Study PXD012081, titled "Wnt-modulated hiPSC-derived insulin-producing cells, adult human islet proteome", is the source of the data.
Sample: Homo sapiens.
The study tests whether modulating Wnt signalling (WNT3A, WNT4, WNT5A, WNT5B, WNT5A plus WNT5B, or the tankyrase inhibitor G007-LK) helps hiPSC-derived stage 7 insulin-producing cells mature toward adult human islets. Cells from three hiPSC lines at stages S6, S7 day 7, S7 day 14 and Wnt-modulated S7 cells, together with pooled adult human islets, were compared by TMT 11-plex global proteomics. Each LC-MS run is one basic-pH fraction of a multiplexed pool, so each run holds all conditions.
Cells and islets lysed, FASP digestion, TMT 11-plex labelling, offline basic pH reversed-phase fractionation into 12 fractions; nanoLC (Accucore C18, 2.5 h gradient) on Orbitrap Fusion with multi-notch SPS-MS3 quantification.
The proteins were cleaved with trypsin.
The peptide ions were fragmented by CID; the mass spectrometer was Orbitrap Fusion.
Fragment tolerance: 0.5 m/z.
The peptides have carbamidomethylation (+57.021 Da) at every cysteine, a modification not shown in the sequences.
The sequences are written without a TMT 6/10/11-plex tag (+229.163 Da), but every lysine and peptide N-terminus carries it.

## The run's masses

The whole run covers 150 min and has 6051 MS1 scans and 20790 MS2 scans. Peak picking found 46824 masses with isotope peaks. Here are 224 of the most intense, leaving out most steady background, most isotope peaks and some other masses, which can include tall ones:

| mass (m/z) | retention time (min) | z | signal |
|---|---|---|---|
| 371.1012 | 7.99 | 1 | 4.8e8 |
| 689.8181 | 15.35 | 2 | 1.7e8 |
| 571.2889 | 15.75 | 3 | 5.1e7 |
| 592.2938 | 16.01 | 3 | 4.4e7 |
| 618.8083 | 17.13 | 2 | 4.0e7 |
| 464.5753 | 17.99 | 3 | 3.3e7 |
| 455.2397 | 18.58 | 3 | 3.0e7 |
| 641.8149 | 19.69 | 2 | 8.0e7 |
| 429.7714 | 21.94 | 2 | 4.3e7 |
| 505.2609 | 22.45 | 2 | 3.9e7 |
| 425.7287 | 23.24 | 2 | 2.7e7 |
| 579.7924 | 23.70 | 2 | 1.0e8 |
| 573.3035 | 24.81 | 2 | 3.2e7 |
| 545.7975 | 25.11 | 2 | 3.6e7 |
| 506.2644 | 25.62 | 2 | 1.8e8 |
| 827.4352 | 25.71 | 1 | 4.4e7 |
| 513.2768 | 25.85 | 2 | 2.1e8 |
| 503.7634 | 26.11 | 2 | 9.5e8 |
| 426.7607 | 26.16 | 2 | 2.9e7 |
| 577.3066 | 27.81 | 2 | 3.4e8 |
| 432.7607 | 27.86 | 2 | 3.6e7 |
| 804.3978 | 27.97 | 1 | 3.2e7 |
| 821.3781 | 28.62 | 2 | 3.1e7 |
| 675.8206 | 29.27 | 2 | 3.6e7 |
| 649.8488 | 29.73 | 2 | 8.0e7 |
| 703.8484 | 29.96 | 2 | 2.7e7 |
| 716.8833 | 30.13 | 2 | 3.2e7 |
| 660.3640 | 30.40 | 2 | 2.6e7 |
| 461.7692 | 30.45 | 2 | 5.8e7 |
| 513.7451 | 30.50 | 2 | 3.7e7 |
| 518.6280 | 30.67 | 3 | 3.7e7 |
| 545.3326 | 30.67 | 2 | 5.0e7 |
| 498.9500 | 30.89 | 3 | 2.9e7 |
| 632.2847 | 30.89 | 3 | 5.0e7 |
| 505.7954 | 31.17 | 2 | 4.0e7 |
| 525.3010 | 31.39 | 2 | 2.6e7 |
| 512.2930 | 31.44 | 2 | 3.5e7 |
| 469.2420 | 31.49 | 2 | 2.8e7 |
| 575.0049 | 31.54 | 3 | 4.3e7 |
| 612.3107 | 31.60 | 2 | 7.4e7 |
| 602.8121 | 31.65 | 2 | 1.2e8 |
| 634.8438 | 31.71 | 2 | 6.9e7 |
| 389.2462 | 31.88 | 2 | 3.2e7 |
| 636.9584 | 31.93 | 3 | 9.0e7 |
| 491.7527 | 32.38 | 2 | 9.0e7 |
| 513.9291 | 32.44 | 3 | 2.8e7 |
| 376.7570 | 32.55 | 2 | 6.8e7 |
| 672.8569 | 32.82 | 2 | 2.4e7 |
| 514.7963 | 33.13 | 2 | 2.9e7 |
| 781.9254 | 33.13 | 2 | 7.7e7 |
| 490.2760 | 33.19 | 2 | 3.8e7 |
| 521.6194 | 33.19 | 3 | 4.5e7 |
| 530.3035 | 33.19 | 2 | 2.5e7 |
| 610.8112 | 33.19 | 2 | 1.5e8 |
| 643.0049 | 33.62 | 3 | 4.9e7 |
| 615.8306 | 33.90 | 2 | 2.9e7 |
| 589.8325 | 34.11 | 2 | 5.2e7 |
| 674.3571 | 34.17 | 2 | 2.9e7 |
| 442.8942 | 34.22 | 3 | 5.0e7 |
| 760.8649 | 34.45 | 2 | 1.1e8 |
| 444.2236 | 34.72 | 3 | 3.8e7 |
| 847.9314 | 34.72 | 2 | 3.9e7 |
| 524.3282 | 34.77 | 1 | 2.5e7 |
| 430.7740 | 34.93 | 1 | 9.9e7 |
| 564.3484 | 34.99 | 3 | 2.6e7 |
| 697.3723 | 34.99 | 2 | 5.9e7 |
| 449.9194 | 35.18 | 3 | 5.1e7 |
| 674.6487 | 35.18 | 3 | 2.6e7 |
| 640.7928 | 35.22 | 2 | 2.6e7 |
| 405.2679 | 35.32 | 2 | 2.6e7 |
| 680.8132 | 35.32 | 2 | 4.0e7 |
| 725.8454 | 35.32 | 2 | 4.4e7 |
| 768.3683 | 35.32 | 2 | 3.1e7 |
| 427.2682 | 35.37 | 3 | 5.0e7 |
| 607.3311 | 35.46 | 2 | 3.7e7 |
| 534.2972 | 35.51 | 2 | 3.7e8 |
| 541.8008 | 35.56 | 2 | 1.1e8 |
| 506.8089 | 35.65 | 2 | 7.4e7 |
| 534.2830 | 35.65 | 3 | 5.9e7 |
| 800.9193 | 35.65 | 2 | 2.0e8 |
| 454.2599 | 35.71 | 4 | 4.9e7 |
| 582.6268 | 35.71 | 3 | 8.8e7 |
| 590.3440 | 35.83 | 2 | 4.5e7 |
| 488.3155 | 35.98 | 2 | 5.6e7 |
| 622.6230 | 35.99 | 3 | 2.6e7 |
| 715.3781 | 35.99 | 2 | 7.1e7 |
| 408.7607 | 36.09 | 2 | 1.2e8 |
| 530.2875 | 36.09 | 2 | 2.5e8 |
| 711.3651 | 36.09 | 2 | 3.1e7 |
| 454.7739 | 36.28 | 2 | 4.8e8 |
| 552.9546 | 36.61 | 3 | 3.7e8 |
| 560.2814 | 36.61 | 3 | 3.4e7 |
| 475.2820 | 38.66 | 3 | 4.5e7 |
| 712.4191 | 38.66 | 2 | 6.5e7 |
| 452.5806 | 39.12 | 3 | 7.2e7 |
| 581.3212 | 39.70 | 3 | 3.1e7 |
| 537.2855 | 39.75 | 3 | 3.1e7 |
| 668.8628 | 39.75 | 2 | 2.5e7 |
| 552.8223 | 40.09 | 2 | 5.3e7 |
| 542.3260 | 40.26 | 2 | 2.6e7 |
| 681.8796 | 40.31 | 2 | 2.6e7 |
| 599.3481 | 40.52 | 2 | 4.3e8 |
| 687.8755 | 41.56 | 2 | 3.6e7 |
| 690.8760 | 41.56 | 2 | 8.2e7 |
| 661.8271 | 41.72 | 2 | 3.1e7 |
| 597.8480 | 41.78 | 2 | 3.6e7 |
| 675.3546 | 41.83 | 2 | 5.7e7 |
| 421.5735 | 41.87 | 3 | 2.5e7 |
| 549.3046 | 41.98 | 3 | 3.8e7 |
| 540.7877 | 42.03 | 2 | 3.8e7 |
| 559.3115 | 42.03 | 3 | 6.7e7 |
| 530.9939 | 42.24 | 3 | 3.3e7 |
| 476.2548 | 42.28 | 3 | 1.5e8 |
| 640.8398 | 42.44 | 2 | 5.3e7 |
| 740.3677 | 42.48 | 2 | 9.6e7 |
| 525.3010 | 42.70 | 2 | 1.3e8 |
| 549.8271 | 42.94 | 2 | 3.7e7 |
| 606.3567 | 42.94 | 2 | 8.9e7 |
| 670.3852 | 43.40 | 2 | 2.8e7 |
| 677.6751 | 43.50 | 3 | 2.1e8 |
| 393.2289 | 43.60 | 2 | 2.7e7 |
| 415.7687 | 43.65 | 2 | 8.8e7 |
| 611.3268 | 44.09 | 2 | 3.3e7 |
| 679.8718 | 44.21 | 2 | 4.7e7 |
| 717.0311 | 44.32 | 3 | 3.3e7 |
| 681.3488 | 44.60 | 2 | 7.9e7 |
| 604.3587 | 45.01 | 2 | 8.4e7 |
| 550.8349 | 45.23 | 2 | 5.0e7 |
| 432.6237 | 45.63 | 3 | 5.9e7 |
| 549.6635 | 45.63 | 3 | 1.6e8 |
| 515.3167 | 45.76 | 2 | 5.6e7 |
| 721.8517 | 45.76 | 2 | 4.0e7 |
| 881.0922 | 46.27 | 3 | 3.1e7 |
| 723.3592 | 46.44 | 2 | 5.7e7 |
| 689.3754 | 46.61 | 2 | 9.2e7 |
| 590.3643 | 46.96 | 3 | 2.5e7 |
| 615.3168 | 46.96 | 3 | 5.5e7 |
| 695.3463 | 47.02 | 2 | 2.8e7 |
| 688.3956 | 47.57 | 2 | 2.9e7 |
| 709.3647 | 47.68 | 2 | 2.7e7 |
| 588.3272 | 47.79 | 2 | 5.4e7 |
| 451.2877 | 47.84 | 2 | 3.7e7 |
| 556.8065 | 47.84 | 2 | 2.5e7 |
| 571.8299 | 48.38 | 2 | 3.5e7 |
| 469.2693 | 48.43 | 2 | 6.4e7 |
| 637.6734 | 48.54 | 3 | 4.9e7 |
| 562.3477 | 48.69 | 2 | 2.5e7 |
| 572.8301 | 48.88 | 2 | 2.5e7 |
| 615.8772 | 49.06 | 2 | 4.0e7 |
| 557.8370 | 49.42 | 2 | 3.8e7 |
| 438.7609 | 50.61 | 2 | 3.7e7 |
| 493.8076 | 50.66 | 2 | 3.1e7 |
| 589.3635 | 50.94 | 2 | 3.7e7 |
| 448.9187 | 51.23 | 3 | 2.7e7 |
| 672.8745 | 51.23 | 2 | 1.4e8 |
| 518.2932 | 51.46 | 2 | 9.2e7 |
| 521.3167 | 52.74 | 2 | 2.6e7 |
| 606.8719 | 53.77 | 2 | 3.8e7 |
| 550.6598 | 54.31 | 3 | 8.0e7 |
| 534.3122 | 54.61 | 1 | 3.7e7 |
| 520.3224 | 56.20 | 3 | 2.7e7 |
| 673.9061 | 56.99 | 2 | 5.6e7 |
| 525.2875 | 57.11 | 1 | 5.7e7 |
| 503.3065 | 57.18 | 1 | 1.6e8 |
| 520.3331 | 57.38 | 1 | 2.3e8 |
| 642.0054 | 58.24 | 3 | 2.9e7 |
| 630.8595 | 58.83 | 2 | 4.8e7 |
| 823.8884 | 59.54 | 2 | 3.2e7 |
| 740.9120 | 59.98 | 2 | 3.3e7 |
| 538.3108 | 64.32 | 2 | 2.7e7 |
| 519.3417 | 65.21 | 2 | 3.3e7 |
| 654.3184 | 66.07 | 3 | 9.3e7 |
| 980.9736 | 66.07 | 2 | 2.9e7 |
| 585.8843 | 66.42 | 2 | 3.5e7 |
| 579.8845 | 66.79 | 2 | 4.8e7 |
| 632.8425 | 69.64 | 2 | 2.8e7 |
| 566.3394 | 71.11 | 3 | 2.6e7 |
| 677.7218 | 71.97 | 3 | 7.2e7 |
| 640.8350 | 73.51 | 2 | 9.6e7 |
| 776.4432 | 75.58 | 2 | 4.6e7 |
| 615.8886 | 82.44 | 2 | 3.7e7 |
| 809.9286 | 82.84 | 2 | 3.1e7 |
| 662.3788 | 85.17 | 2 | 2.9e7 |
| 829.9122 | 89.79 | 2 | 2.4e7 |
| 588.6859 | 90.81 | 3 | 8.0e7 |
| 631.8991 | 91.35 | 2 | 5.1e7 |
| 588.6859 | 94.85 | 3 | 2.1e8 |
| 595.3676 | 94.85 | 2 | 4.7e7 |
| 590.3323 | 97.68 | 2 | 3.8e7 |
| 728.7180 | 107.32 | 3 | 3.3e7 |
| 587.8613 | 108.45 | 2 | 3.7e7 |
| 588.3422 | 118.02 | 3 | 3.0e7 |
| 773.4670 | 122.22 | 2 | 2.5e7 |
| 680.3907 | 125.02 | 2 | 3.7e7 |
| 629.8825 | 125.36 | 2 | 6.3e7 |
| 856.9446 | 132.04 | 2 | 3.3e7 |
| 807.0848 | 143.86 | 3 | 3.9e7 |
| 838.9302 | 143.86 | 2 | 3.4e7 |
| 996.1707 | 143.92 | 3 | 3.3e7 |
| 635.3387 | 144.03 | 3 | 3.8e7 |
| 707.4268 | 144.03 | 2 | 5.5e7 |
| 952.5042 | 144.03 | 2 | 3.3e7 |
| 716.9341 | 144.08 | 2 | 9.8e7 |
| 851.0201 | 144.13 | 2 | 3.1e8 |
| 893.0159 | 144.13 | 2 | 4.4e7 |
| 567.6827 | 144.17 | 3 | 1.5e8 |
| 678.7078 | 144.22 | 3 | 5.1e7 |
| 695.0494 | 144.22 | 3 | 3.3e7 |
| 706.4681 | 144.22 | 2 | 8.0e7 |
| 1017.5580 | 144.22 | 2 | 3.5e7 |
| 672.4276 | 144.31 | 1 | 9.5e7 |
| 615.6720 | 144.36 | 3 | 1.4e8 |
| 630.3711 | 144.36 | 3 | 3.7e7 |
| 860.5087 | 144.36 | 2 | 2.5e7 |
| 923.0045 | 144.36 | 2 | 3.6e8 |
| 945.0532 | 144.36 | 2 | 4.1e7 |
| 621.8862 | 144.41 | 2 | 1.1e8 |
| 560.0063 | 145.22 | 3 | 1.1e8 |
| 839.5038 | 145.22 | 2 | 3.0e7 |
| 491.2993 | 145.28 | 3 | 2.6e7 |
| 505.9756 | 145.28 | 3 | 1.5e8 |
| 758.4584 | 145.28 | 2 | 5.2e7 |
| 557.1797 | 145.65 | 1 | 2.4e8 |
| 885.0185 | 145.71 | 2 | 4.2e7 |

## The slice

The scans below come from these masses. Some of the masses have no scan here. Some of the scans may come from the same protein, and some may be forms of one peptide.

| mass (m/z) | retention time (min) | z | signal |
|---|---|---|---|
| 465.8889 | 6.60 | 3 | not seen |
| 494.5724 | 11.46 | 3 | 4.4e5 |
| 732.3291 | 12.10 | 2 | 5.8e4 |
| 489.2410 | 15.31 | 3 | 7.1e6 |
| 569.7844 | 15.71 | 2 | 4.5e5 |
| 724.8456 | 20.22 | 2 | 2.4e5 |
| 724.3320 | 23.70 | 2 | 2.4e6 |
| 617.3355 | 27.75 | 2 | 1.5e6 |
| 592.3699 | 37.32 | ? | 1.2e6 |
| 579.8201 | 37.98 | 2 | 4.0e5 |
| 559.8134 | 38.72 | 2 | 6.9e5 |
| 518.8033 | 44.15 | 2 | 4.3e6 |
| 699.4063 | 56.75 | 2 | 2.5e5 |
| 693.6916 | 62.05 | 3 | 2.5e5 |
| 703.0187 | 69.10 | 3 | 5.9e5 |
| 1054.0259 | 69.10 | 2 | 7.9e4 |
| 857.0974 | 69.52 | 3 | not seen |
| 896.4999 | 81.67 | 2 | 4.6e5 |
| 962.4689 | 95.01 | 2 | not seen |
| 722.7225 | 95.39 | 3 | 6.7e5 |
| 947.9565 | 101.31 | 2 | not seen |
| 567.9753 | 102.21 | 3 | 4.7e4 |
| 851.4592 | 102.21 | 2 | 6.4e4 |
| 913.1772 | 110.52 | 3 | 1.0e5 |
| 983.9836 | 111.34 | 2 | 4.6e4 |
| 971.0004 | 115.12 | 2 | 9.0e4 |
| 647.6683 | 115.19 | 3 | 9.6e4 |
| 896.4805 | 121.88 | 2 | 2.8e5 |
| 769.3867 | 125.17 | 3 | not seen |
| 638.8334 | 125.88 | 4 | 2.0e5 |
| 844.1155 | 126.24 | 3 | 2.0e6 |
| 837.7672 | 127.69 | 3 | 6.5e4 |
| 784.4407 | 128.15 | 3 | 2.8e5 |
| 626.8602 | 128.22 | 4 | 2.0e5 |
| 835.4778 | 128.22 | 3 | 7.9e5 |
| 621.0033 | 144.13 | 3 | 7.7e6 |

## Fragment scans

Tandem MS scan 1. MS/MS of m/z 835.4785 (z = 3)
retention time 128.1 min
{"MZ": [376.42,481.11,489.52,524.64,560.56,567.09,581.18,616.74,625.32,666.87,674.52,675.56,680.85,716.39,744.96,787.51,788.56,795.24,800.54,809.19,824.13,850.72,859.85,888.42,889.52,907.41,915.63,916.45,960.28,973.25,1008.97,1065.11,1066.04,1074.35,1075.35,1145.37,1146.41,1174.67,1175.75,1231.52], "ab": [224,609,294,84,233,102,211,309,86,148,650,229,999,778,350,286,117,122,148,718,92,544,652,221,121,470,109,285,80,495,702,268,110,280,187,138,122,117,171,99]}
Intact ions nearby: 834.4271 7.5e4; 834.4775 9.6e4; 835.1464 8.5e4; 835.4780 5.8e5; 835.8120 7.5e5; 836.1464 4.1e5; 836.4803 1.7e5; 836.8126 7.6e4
Annotated peaks: [(376.42, "y1"), (489.52, "y2"), (560.56, "y3"), (674.52, "y4"), (787.51, "y5"), (888.42, "y6"), (481.11, "b4++"), (524.64, "b5++"), (581.18, "b6++"), (1231.52, "b7"), (616.74, "b7++"), (680.85, "b8++"), (809.19, "b11++"), (859.85, "b12++"), (916.45, "b13++"), (973.25, "b14++"), (1008.97, "b15++"), (850.72, "b12-H2O++"), (675.56, "y4 13C"), (788.56, "y5 13C"), (889.52, "y6 13C")]
Proposed peptide: EKEDSLAQAGETINALK (confidence 99%)
Source protein: Mitotic spindle assembly checkpoint protein MAD1 (MAD1L1, Q9Y6D9)

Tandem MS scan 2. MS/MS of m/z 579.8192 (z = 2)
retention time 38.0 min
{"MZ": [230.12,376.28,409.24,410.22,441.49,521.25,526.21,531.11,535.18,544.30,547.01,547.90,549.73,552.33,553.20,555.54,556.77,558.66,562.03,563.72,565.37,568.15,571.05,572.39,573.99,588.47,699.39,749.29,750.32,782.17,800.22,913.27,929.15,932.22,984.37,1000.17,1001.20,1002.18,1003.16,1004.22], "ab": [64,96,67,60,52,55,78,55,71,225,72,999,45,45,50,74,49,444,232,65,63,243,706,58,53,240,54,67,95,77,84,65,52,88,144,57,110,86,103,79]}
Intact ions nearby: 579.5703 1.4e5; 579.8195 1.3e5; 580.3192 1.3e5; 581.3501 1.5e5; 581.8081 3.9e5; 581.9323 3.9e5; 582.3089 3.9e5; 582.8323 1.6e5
Annotated peaks: [(800.22, "y7"), (913.27, "b6"), (984.37, "b7"), (553.20, "y5-H2O"), (782.17, "y7-H2O")]
Proposed peptide: ETQDLPAR (confidence 95%)
Source protein: Ankyrin repeat and LEM domain-containing protein 1 (ANKLE1, Q8NAG6)

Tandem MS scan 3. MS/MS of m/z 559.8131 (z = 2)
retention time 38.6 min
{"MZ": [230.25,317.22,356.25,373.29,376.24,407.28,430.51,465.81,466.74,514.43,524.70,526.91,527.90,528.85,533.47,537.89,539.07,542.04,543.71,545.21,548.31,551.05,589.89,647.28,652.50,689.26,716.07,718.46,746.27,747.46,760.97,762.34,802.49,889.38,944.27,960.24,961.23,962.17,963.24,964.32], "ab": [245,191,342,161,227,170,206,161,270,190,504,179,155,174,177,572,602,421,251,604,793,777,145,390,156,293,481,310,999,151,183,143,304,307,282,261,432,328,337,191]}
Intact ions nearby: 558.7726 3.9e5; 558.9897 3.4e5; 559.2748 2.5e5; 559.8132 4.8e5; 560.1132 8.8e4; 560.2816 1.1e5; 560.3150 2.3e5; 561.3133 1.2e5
Annotated peaks: [(373.29, "y3"), (689.26, "y6"), (802.49, "y7"), (317.22, "b1"), (647.28, "b4"), (746.27, "b5"), (944.27, "b7"), (551.05, "precursor-H2O++"), (747.46, "b5 13C")]
Proposed peptide: SLGCVPTR (confidence 98%)
Source protein: Dystrobrevin beta (DTNB, O60941)

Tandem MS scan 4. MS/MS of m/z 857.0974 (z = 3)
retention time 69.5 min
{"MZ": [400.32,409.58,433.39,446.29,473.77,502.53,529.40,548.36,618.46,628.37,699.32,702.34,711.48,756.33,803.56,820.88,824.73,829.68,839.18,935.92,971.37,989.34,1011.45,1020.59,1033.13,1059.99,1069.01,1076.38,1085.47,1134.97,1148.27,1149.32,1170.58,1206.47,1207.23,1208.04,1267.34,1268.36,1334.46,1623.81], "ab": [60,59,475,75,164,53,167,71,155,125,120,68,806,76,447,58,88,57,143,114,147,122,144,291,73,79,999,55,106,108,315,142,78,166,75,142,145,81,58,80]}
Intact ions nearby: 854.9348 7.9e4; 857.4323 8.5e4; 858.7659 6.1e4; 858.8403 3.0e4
Annotated peaks: [(433.39, "y2"), (548.36, "y3"), (409.58, "y5++"), (473.77, "y6++"), (935.92, "y15++"), (971.37, "y16++"), (1085.47, "y18++"), (1134.97, "y19++"), (400.32, "b2"), (529.40, "b3"), (628.37, "b4"), (699.32, "b5"), (756.33, "b6"), (1334.46, "b11"), (1623.81, "b14"), (1011.45, "b17++"), (1069.01, "b18++"), (1076.38, "y18-H2O++"), (803.56, "b14-H2O++"), (1059.99, "b18-H2O++"), (618.46, "y9++ or y15-H2O+++"), (711.48, "y11++ or b12++"), (1148.27, "y8 or b9")]
Proposed peptide: AVEVAGNYDGESSDELRN[Deamidated]GK (confidence 99%)
Source protein: Serine-protein kinase ATM (ATM, Q13315)

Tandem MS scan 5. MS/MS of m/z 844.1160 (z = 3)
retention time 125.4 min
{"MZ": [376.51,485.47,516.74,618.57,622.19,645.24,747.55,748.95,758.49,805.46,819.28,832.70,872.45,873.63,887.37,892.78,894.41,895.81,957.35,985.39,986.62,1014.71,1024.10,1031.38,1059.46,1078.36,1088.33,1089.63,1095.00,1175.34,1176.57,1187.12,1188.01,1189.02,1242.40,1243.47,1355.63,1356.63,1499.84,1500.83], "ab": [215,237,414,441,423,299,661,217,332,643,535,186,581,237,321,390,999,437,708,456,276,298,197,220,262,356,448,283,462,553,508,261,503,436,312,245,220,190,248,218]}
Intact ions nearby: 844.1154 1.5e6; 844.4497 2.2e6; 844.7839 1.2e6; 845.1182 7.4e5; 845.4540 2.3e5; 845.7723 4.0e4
Annotated peaks: [(618.57, "y3"), (747.55, "y4"), (894.41, "y5"), (1031.38, "y6"), (1088.33, "y7"), (1175.34, "y8"), (645.24, "y9++"), (887.37, "y14++"), (1059.46, "y18++"), (1095.00, "y19++"), (485.47, "b3"), (758.49, "b6"), (872.45, "b8"), (985.39, "b9"), (1242.40, "b11"), (622.19, "b11++"), (1355.63, "b12"), (1499.84, "b14"), (819.28, "b15++"), (892.78, "b16++"), (957.35, "b17++"), (1078.36, "b19++"), (873.63, "b8 13C"), (1243.47, "b11 13C"), (1356.63, "b12 13C"), (1500.83, "b14 13C")]
Proposed peptide: LAASGEGGLQELSGHFENQK (confidence 99%)
Source protein: Drebrin (DBN1, Q16643)

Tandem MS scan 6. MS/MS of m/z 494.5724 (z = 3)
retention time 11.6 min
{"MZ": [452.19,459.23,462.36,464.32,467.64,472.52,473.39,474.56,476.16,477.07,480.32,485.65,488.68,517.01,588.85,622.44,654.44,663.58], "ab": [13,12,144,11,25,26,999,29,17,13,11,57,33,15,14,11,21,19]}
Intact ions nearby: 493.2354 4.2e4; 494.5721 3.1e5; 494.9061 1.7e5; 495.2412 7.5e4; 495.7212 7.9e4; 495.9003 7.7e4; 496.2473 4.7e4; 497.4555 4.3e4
Annotated peaks: [(654.44, "b8++"), (488.68, "precursor-H2O+++")]
Proposed peptide: QREMEEQM[Oxidation]R (confidence 55%) or QREM[Oxidation]EEQMR (confidence 35%)
Too few site-determining ions to place the modification firmly.
Source protein: Splicing factor, proline- and glutamine-rich (SFPQ, P23246)

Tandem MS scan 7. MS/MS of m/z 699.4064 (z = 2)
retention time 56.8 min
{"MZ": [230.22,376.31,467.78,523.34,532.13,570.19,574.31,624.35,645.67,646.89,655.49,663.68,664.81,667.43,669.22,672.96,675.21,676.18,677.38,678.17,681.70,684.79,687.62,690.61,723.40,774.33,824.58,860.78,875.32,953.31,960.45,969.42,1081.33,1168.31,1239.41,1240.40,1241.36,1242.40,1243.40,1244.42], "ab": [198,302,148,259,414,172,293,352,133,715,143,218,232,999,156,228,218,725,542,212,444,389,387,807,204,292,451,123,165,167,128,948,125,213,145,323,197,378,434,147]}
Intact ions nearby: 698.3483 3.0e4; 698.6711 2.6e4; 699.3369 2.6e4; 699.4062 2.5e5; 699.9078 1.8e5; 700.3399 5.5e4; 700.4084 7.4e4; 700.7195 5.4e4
Annotated peaks: [(376.31, "y1"), (523.34, "y2"), (624.35, "y3"), (723.40, "y4"), (824.58, "y5"), (574.31, "b3"), (675.21, "b4"), (774.33, "b5"), (875.32, "b6"), (690.61, "precursor-H2O++")]
Proposed peptide: SQETVTFK (confidence 99%)
Source protein: Zinc finger protein 286A (ZNF286A, Q9HBT8)

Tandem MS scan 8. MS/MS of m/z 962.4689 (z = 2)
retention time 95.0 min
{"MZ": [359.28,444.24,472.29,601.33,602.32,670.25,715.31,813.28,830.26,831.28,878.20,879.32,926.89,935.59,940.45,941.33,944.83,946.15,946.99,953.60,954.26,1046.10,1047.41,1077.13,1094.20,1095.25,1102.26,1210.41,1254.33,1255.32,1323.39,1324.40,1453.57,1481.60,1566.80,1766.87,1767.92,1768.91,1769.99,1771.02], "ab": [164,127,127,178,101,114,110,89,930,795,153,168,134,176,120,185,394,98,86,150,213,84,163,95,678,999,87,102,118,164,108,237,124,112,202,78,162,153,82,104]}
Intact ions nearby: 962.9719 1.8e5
Annotated peaks: [(670.25, "y6"), (830.26, "y7"), (1323.39, "y11"), (359.28, "b1"), (472.29, "b2"), (601.33, "b3"), (715.31, "b4"), (878.20, "b5"), (1094.20, "b7"), (1254.33, "b8"), (813.28, "y7-NH3"), (444.24, "y4 or a2"), (953.60, "precursor-H2O++")]
Proposed peptide: ELENYTDCPELVGR (confidence 99%)
Source protein: Guanine nucleotide exchange factor DBS (MCF2L, O15068)

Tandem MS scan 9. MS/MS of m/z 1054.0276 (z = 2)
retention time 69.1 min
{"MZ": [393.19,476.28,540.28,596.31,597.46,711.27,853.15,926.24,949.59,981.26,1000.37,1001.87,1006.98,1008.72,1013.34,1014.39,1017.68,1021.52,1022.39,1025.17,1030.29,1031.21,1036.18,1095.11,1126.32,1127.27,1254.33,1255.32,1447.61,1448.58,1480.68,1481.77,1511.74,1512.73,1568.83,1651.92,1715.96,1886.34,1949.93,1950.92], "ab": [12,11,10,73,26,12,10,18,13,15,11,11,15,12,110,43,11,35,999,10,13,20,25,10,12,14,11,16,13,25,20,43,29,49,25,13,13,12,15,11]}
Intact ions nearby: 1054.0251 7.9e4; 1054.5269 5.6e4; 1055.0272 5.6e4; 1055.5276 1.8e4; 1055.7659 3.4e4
Annotated peaks: [(596.31, "y3"), (711.27, "y4"), (1013.34, "y7"), (1480.68, "y11"), (1511.74, "b11"), (597.46, "y3 13C"), (1014.39, "y7 13C")]
Proposed peptide: YM[Oxidation]SPEQISSQDYGK (confidence 90%)
Source protein: Interferon-induced, double-stranded RNA-activated protein kinase (EIF2AK2, P19525)

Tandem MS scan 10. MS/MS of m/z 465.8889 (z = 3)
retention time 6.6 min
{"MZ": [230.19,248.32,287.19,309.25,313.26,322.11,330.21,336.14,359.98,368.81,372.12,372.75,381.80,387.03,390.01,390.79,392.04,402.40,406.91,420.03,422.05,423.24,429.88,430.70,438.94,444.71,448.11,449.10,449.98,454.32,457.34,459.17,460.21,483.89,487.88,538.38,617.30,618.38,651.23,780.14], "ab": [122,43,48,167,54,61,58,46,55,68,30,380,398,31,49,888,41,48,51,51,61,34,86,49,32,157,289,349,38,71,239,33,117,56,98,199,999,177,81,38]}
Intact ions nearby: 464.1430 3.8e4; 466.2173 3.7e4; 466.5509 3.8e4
Annotated peaks: no ion series assigned
Proposed peptide: not identified

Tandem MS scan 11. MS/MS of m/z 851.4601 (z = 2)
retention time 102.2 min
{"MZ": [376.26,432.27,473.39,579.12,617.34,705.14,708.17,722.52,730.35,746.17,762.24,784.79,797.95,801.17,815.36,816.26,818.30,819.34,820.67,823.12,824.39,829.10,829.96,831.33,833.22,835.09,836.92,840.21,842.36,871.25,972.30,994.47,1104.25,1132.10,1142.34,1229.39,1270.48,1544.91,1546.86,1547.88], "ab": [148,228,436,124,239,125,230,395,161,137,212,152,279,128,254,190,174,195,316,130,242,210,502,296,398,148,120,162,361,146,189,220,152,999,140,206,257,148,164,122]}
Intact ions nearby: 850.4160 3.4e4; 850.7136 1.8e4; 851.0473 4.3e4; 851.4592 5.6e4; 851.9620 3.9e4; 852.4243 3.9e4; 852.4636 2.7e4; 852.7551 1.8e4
Annotated peaks: [(376.26, "y1"), (473.39, "y2"), (617.34, "y4"), (730.35, "y5"), (831.33, "y6"), (994.47, "y7"), (1270.48, "y9"), (432.27, "b2"), (579.12, "b3"), (708.17, "b4"), (871.25, "b5"), (972.30, "b6"), (1142.34, "b8"), (1229.39, "b9"), (842.36, "precursor-H2O++")]
Proposed peptide: SDFEYTLGSPK (confidence 99%)
Source protein: Grainyhead-like protein 3 homolog (GRHL3, Q8TE85)

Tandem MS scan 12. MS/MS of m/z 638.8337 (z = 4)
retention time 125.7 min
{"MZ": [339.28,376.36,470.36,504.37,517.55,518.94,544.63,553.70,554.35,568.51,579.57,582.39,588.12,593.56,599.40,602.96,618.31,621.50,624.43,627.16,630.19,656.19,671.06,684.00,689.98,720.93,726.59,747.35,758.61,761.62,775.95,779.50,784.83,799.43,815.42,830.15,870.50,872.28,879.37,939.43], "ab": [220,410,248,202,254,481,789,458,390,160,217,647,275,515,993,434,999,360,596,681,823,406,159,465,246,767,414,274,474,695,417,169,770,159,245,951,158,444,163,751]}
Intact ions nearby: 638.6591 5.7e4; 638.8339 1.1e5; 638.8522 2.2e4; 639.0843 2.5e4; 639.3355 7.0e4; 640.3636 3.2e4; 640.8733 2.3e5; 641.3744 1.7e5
Against scan 5, the neutral mass is about 21.98 Da heavier. The peaks in common include scan 5's b6, b8, y3 and y4. Shifted by that mass, divided by the ion's charge: that scan's b15++ to 830.15.
Annotated peaks: [(376.36, "y1"), (504.37, "y2"), (618.31, "y3"), (747.35, "y4"), (784.83, "y11++"), (758.61, "b6"), (815.42, "b7"), (872.28, "b8"), (761.62, "b14++"), (830.15, "b15++")]
Proposed peptide: LAASGEGGLQELSGHFENQK with a sodium ion in place of a proton (+21.982 Da); the site is not settled (confidence 90%)
Source protein: Drebrin (DBN1, Q16643)

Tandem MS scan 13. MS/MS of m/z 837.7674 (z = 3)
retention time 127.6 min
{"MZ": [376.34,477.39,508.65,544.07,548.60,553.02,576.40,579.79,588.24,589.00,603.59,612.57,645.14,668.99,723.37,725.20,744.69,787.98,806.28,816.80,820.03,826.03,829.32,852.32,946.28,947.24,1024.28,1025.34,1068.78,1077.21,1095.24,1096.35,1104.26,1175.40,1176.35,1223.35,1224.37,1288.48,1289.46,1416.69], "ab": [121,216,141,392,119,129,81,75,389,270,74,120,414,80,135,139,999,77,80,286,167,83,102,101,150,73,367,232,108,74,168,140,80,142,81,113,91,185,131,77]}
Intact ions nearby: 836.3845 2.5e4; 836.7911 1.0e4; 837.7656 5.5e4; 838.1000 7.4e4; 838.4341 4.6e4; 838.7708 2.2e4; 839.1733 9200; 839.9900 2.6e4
Annotated peaks: [(376.34, "y1"), (477.39, "y2"), (576.40, "y3"), (723.37, "y4"), (852.32, "y5"), (1024.28, "y7"), (1095.24, "y8"), (1223.35, "y9"), (612.57, "y9++"), (668.99, "y10++"), (946.28, "b6"), (1104.26, "b8"), (1175.40, "b9"), (588.24, "b9++"), (1288.48, "b10"), (645.14, "b10++"), (1416.69, "b11"), (744.69, "b12++"), (1068.78, "b18++"), (1077.21, "y8-H2O"), (947.24, "b6 13C"), (1025.34, "y7 13C"), (1096.35, "y8 13C"), (1176.35, "b9 13C"), (1224.37, "y9 13C"), (1289.46, "b10 13C")]
Proposed peptide: CLSENISAAIQAN[Deamidated]GEM[Oxidation]VTK (confidence 95%)
Source protein: Exportin-1 (XPO1, O14980)

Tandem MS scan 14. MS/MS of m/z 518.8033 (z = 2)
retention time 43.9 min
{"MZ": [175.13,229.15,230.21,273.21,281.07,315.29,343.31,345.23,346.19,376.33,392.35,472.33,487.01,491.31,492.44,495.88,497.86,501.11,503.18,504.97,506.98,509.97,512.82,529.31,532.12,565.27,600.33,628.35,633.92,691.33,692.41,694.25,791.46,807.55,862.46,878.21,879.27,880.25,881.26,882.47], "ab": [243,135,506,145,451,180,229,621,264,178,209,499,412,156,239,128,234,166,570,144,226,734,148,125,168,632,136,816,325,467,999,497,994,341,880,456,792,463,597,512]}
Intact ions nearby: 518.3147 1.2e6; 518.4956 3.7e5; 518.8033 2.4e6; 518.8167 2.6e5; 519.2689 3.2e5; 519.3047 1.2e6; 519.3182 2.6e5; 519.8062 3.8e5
Annotated peaks: [(175.13, "y1"), (565.27, "y5"), (694.25, "y6"), (343.31, "b1"), (472.33, "b2"), (529.31, "b3"), (628.35, "b4"), (791.46, "b5"), (862.46, "b6"), (229.15, "y2-NH3"), (491.31, "y4-NH3"), (315.29, "a1"), (600.33, "a4"), (509.97, "precursor-H2O++")]
Proposed peptide: IEGVYAR (confidence 85%)

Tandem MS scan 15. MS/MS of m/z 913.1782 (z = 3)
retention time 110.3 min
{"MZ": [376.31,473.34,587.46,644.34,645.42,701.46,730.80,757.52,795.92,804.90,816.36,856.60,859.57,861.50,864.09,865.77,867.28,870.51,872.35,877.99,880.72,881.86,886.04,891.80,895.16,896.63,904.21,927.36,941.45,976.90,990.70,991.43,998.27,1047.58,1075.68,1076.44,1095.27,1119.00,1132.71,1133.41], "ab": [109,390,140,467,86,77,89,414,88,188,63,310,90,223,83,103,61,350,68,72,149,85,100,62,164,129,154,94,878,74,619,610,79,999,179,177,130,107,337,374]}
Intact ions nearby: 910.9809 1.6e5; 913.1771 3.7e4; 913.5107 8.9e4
Annotated peaks: [(376.31, "y1"), (473.34, "y2"), (644.34, "y4"), (757.52, "y5"), (856.60, "y6"), (701.46, "b2"), (804.90, "b11++"), (870.51, "b12++"), (941.45, "b14++"), (991.43, "b15++"), (1047.58, "b16++"), (1133.41, "b18++"), (795.92, "b11-H2O++"), (861.50, "b12-H2O++"), (587.46, "b1 or y3"), (645.42, "y4 13C")]
Proposed peptide: KNPPTYSSSTSMAAVIGNPK (confidence 99%)
Source protein: Tetratricopeptide repeat protein 28 (TTC28, Q96AY4)

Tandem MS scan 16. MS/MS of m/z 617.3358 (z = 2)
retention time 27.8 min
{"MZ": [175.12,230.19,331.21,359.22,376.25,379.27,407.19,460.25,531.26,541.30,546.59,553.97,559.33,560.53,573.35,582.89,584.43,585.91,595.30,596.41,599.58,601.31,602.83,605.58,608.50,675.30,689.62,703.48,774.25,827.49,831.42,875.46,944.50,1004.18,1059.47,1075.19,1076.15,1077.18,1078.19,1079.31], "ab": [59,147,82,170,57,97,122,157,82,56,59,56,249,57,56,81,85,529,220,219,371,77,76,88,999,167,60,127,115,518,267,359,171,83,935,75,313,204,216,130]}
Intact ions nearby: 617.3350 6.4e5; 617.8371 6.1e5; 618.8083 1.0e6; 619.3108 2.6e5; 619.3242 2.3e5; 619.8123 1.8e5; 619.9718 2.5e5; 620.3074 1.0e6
Annotated peaks: [(175.12, "y1"), (531.26, "y4"), (675.30, "y6"), (774.25, "y7"), (875.46, "y8"), (359.22, "b1"), (460.25, "b2"), (559.33, "b3"), (703.48, "b5"), (831.42, "b6"), (944.50, "b7"), (1059.47, "b8"), (601.31, "y5-NH3"), (541.30, "b3-H2O"), (331.21, "a1"), (608.50, "precursor-H2O++"), (560.53, "b3 13C")]
Proposed peptide: ETVGSQLDR (confidence 99%)
Source protein: Zinc finger homeobox protein 4 (ZFHX4, Q86UP3)

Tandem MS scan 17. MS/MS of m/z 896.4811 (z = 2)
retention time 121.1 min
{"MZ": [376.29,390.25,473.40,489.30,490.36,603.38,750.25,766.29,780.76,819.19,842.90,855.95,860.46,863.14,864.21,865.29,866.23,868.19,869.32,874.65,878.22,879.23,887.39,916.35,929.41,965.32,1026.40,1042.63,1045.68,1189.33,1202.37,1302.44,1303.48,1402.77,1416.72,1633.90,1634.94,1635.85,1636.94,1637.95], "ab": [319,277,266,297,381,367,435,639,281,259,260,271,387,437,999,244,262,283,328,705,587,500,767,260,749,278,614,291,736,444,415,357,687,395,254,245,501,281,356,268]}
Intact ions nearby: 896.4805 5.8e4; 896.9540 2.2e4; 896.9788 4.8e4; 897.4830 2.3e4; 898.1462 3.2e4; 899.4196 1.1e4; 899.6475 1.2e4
Annotated peaks: [(376.29, "y1"), (490.36, "y2"), (603.38, "y3"), (766.29, "y4"), (929.41, "y5"), (1042.63, "y6"), (1202.37, "y7"), (1303.48, "y8"), (1402.77, "y9"), (390.25, "b1"), (489.30, "b2"), (750.25, "b4"), (863.14, "b5"), (1026.40, "b6"), (1189.33, "b7"), (1302.44, "b8"), (1416.72, "b9"), (473.40, "y2-NH3"), (887.39, "precursor-H2O++")]
Proposed peptide: CVTCIYYLNK (confidence 99%)
Source protein: Egl nine homolog 1 (EGLN1, Q9GZT9)

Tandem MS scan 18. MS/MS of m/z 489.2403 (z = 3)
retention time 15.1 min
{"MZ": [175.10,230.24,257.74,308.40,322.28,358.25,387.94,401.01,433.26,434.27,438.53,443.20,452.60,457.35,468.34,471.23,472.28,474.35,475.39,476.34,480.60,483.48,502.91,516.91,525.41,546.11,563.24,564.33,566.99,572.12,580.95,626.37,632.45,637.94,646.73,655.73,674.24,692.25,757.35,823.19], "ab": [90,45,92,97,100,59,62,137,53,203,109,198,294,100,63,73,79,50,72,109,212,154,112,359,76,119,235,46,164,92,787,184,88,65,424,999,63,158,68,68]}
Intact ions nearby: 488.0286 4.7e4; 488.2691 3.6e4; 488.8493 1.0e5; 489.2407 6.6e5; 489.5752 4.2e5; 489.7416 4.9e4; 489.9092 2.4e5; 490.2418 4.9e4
Annotated peaks: [(175.10, "y1"), (434.27, "y3"), (563.24, "y4"), (692.25, "y5"), (823.19, "y6"), (358.25, "b1"), (257.74, "b2++"), (322.28, "b3++"), (387.94, "b4++"), (452.60, "b5++"), (516.91, "b6++"), (580.95, "b7++"), (646.73, "b8++"), (674.24, "y5-H2O"), (626.37, "b3-NH3"), (757.35, "b4-NH3"), (443.20, "b5-H2O++"), (483.48, "precursor-H2O+++"), (564.33, "y4 13C")]
Proposed peptide: QREMEEQMR (confidence 99%)
Source protein: Splicing factor, proline- and glutamine-rich (SFPQ, P23246)

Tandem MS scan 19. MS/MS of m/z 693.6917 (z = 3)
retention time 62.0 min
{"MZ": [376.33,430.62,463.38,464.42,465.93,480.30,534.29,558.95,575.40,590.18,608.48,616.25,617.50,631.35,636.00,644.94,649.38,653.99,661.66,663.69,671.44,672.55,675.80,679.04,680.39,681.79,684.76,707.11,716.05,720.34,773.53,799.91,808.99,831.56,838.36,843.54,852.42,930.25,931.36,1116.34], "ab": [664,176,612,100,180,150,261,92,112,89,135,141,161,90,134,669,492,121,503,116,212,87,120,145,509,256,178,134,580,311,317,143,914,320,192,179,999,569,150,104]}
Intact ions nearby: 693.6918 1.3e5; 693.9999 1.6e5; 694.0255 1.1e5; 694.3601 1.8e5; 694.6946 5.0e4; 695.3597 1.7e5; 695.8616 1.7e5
Annotated peaks: [(376.33, "y1"), (463.38, "y2"), (534.29, "y3"), (649.38, "y4"), (720.34, "y5"), (575.40, "y10++"), (681.79, "y12++"), (558.95, "b10++"), (644.94, "b12++"), (680.39, "b13++"), (716.05, "b14++"), (773.53, "b15++"), (808.99, "b16++"), (852.42, "b17++"), (631.35, "y4-H2O"), (636.00, "b12-H2O++"), (671.44, "b13-H2O++"), (707.11, "b14-H2O++"), (799.91, "b16-H2O++"), (843.54, "b17-H2O++"), (831.56, "b7 or y16++"), (464.42, "y2 13C")]
Proposed peptide: TSGADGLVGEDGAADASK (confidence 99%)
Source protein: Proline-rich protein 12 (PRR12, Q9ULL5)

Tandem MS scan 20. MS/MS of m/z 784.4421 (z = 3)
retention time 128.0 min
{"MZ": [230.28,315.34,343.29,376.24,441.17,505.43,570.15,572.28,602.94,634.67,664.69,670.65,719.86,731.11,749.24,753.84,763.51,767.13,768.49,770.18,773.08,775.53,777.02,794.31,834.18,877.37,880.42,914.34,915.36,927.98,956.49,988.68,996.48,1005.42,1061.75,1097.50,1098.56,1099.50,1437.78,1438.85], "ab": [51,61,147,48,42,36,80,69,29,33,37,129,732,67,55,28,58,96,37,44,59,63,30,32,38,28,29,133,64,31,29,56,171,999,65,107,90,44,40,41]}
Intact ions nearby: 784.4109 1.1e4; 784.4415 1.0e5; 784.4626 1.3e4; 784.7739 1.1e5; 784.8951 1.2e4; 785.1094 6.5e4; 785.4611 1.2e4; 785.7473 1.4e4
Annotated peaks: [(376.24, "y1"), (880.42, "y3"), (505.43, "y4++"), (570.15, "y5++"), (1437.78, "y8"), (719.86, "y8++"), (777.02, "y9++"), (834.18, "y10++"), (877.37, "y11++"), (927.98, "y12++"), (956.49, "y13++"), (1005.42, "y14++"), (670.65, "y14+++"), (343.29, "b1"), (914.34, "b7"), (988.68, "b14++"), (315.34, "a1"), (996.48, "y14-NH3++ or y14-H2O++"), (915.36, "b7 13C"), (1438.85, "y8 13C")]
Proposed peptide: IPGTSNN[Deamidated]GLEEEFKK (confidence 98%)
Source protein: Receptor-type tyrosine-protein phosphatase alpha (PTPRA, P18433)

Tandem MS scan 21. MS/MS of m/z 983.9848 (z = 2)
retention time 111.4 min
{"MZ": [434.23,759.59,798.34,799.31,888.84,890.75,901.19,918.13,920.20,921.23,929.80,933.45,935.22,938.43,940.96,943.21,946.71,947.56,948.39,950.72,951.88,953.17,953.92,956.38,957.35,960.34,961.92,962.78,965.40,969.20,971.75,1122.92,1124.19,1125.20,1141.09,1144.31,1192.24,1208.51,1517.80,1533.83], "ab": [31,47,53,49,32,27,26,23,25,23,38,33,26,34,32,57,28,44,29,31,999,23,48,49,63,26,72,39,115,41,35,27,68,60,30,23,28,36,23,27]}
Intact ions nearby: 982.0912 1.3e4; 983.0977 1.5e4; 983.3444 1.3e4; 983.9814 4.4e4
Annotated peaks: [(434.23, "y3"), (759.59, "y6"), (1208.51, "b9"), (1533.83, "b12"), (965.40, "b7-NH3")]
Proposed peptide: AEM[Oxidation]TCSGILPIDQMR (confidence 55%)
Source protein: Large subunit GTPase 1 homolog (LSG1, Q9H089), if the peptide is right

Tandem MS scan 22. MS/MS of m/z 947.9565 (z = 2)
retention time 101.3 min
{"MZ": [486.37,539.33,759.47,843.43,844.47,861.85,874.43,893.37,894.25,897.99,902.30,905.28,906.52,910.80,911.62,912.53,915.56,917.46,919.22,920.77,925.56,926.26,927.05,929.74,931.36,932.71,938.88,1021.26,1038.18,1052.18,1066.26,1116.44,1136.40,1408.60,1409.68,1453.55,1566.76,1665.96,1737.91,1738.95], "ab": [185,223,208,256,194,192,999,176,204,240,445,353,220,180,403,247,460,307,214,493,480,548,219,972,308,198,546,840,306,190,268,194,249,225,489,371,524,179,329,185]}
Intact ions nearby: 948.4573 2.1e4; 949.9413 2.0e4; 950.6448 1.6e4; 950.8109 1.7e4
Annotated peaks: [(1021.26, "y8"), (1136.40, "y9"), (1453.55, "y12"), (1566.76, "y13"), (759.47, "b5"), (874.43, "b6"), (938.88, "precursor-H2O++")]
Proposed peptide: VLSTEDYTTCFSSR (confidence 90%)
Source protein: E3 ubiquitin-protein ligase TTC3 (TTC3, P53804)

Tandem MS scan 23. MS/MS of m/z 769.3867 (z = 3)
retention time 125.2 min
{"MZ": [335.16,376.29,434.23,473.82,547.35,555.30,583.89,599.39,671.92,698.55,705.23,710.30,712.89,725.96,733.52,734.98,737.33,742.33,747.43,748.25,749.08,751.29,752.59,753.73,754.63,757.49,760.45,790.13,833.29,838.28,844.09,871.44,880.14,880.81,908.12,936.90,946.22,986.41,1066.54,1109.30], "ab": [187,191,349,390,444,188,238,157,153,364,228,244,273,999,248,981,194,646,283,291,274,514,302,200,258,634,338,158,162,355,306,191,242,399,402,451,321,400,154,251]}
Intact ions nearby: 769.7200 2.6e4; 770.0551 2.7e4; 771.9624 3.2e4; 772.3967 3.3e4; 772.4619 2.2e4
Annotated peaks: [(335.16, "y2"), (434.23, "y3"), (547.35, "y4"), (710.30, "y5"), (838.28, "y7"), (599.39, "y11++"), (737.33, "y13++"), (908.12, "y16++"), (705.23, "b4"), (833.29, "b5"), (946.22, "b6"), (1109.30, "b7"), (555.30, "b7++"), (583.89, "b8++"), (734.98, "b11++"), (880.81, "b14++"), (936.90, "b15++"), (986.41, "b16++"), (1066.54, "b17++"), (671.92, "y12-H2O++"), (725.96, "b11-H2O++"), (871.44, "b14-H2O++")]
Proposed peptide: M[Oxidation]NLTQLYGSNTAGYIVCR (confidence 99%)
Source protein: Nuclear pore complex protein Nup160 (NUP160, Q12769)

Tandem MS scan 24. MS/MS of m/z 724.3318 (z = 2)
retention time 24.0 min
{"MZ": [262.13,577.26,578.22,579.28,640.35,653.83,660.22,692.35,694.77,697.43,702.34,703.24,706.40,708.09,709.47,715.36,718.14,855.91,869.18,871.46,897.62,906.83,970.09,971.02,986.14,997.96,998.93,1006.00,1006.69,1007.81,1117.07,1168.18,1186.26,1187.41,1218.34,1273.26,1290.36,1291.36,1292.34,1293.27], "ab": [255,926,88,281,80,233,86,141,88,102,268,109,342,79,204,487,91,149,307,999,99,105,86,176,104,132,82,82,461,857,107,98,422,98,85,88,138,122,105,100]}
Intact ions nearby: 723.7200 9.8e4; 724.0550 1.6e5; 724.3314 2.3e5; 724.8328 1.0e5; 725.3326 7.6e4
Annotated peaks: [(262.13, "y2"), (579.28, "y5"), (708.09, "y6"), (871.46, "y7"), (986.14, "y8"), (577.26, "b3"), (869.18, "b5"), (970.09, "b6"), (1186.26, "b8"), (1273.26, "b9"), (715.36, "precursor-H2O++"), (578.22, "b3 13C"), (1187.41, "b8 13C")]
Proposed peptide: TMDYETSESR (confidence 99%)
Source protein: Disheveled-associated activator of morphogenesis 1 (DAAM1, Q9Y4D1)

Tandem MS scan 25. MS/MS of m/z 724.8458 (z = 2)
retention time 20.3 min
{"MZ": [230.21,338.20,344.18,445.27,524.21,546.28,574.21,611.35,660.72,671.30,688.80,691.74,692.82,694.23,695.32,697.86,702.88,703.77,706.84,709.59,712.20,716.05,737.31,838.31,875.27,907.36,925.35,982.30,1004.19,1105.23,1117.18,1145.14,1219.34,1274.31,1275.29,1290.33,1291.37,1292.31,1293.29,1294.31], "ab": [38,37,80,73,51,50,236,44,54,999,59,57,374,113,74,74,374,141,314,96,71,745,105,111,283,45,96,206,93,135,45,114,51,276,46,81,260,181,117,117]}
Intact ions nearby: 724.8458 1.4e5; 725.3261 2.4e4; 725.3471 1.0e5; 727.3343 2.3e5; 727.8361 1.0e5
Annotated peaks: [(524.21, "y4"), (611.35, "y5"), (712.20, "y6"), (875.27, "y7"), (1004.19, "y8"), (1105.23, "y9"), (344.18, "b1"), (445.27, "b2"), (574.21, "b3"), (737.31, "b4"), (838.31, "b5"), (925.35, "b6"), (982.30, "b7"), (1274.31, "b9"), (694.23, "y6-H2O"), (907.36, "b6-H2O"), (546.28, "a3"), (716.05, "precursor-H2O++"), (1275.29, "b9 13C")]
Proposed peptide: NTEYTSGYER (confidence 99%)
Source protein: E3 ubiquitin-protein ligase HACE1 (HACE1, Q8IYU2)

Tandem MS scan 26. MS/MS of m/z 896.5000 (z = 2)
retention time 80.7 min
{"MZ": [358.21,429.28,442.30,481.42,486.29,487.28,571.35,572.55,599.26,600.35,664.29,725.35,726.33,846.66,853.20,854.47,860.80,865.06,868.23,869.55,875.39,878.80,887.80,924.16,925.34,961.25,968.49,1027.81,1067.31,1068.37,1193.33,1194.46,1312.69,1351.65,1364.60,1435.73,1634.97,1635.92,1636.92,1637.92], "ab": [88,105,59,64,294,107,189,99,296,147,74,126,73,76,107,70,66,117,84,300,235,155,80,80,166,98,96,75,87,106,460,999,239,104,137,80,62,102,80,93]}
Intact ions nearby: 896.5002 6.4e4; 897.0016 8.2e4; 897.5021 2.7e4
Annotated peaks: no ion series assigned
Proposed peptide: no reliable match

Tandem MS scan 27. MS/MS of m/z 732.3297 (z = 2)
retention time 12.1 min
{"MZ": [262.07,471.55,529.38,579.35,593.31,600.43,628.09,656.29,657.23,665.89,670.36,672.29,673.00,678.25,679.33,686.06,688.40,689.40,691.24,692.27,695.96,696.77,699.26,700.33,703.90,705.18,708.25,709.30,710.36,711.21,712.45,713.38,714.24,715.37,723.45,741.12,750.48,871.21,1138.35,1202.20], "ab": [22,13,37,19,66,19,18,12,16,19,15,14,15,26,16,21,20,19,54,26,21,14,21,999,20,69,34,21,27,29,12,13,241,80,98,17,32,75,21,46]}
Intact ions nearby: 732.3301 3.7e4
Relative to scan 24, this peptide measures about 16.00 Da heavier. Shared peaks include that scan's y2, y6 and y7. Moved by the same mass: scan 24's b3 to 593.31.
Annotated peaks: [(262.07, "y2"), (708.25, "y6"), (871.21, "y7"), (593.31, "b3"), (691.24, "y6-NH3"), (723.45, "precursor-H2O++"), (692.27, "y6-NH3 13C"), (709.30, "y6 13C")]
Proposed peptide: TM[Oxidation]DYETSESR (confidence 90%)
Source protein: Disheveled-associated activator of morphogenesis 1 (DAAM1, Q9Y4D1)

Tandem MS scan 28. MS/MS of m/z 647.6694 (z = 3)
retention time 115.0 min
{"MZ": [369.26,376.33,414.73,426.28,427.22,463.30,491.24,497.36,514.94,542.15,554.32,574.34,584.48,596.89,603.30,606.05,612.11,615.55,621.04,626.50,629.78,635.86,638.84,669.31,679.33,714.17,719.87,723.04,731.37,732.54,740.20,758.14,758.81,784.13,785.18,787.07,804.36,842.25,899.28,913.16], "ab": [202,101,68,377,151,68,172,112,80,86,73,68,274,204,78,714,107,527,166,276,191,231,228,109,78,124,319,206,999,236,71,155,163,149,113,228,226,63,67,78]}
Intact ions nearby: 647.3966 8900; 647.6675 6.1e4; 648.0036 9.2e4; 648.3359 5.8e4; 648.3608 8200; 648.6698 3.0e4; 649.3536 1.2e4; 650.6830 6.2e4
Annotated peaks: [(369.26, "y3"), (426.28, "y4"), (497.36, "y5"), (554.32, "y6"), (669.31, "y7"), (606.05, "y12++"), (679.33, "y13++"), (584.48, "b3"), (731.37, "b4"), (723.04, "b11++"), (758.81, "b12++"), (787.07, "b13++"), (427.22, "y4 13C"), (732.54, "b4 13C")]
Proposed peptide: QLLFPAEEDN[Deamidated]GAGPPR (confidence 98%)
Source protein: Rho guanine nucleotide exchange factor 1 (ARHGEF1, Q92888)

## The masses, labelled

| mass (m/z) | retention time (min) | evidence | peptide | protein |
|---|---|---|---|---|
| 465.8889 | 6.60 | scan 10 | unknown | - |
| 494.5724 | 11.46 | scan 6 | QREMEEQM[Oxidation]R (site uncertain) | SFPQ |
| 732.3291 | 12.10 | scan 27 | TM[Oxidation]DYETSESR | DAAM1 |
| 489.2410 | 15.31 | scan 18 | QREMEEQMR | SFPQ |
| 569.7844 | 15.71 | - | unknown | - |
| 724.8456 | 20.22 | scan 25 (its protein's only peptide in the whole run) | NTEYTSGYER | HACE1 (rests on one peptide) |
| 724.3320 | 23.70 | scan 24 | TMDYETSESR | DAAM1 |
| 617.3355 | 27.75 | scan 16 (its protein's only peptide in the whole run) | ETVGSQLDR | ZFHX4 (rests on one peptide) |
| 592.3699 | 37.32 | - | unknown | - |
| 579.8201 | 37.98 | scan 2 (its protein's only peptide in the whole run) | ETQDLPAR | ANKLE1 (rests on one peptide) |
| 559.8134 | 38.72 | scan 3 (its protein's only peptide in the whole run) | SLGCVPTR | DTNB (rests on one peptide) |
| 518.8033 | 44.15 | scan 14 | IEGVYAR | - |
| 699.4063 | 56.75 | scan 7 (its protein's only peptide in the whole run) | SQETVTFK | ZNF286A (rests on one peptide) |
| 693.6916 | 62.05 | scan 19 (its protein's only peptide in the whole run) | TSGADGLVGEDGAADASK | PRR12 (rests on one peptide) |
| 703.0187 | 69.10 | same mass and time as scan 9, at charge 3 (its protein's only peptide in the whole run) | YM[Oxidation]SPEQISSQDYGK | EIF2AK2 (rests on one peptide) |
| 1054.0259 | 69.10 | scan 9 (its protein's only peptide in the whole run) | YM[Oxidation]SPEQISSQDYGK | EIF2AK2 (rests on one peptide) |
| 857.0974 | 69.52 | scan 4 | AVEVAGNYDGESSDELRN[Deamidated]GK | ATM |
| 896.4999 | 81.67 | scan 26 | unknown | - |
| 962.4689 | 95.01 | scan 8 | ELENYTDCPELVGR | MCF2L |
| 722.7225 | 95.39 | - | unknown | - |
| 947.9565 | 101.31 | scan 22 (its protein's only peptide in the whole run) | VLSTEDYTTCFSSR | TTC3 (rests on one peptide) |
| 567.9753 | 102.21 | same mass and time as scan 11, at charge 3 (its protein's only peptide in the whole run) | SDFEYTLGSPK | GRHL3 (rests on one peptide) |
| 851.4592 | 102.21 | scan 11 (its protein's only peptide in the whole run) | SDFEYTLGSPK | GRHL3 (rests on one peptide) |
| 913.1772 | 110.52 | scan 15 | KNPPTYSSSTSMAAVIGNPK | TTC28 |
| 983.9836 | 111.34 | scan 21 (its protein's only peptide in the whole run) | AEM[Oxidation]TCSGILPIDQMR (uncertain) | LSG1, if the peptide is right (rests on one peptide) |
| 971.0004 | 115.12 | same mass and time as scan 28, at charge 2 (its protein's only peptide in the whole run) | QLLFPAEEDN[Deamidated]GAGPPR | ARHGEF1 (rests on one peptide) |
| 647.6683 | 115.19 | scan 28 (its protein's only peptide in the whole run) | QLLFPAEEDN[Deamidated]GAGPPR | ARHGEF1 (rests on one peptide) |
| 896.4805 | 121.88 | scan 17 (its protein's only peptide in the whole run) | CVTCIYYLNK | EGLN1 (rests on one peptide) |
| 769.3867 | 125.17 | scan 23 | M[Oxidation]NLTQLYGSNTAGYIVCR | NUP160 |
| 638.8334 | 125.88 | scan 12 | LAASGEGGLQELSGHFENQK + a sodium ion in place of a proton (+21.982 Da) (site open) | DBN1 |
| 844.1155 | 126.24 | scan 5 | LAASGEGGLQELSGHFENQK | DBN1 |
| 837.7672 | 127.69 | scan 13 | CLSENISAAIQAN[Deamidated]GEM[Oxidation]VTK | XPO1 |
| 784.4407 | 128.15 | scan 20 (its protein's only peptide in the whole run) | IPGTSNN[Deamidated]GLEEEFKK | PTPRA (rests on one peptide) |
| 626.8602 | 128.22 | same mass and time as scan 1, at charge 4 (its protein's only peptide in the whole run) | EKEDSLAQAGETINALK | MAD1L1 (rests on one peptide) |
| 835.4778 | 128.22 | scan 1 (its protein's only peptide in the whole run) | EKEDSLAQAGETINALK | MAD1L1 (rests on one peptide) |
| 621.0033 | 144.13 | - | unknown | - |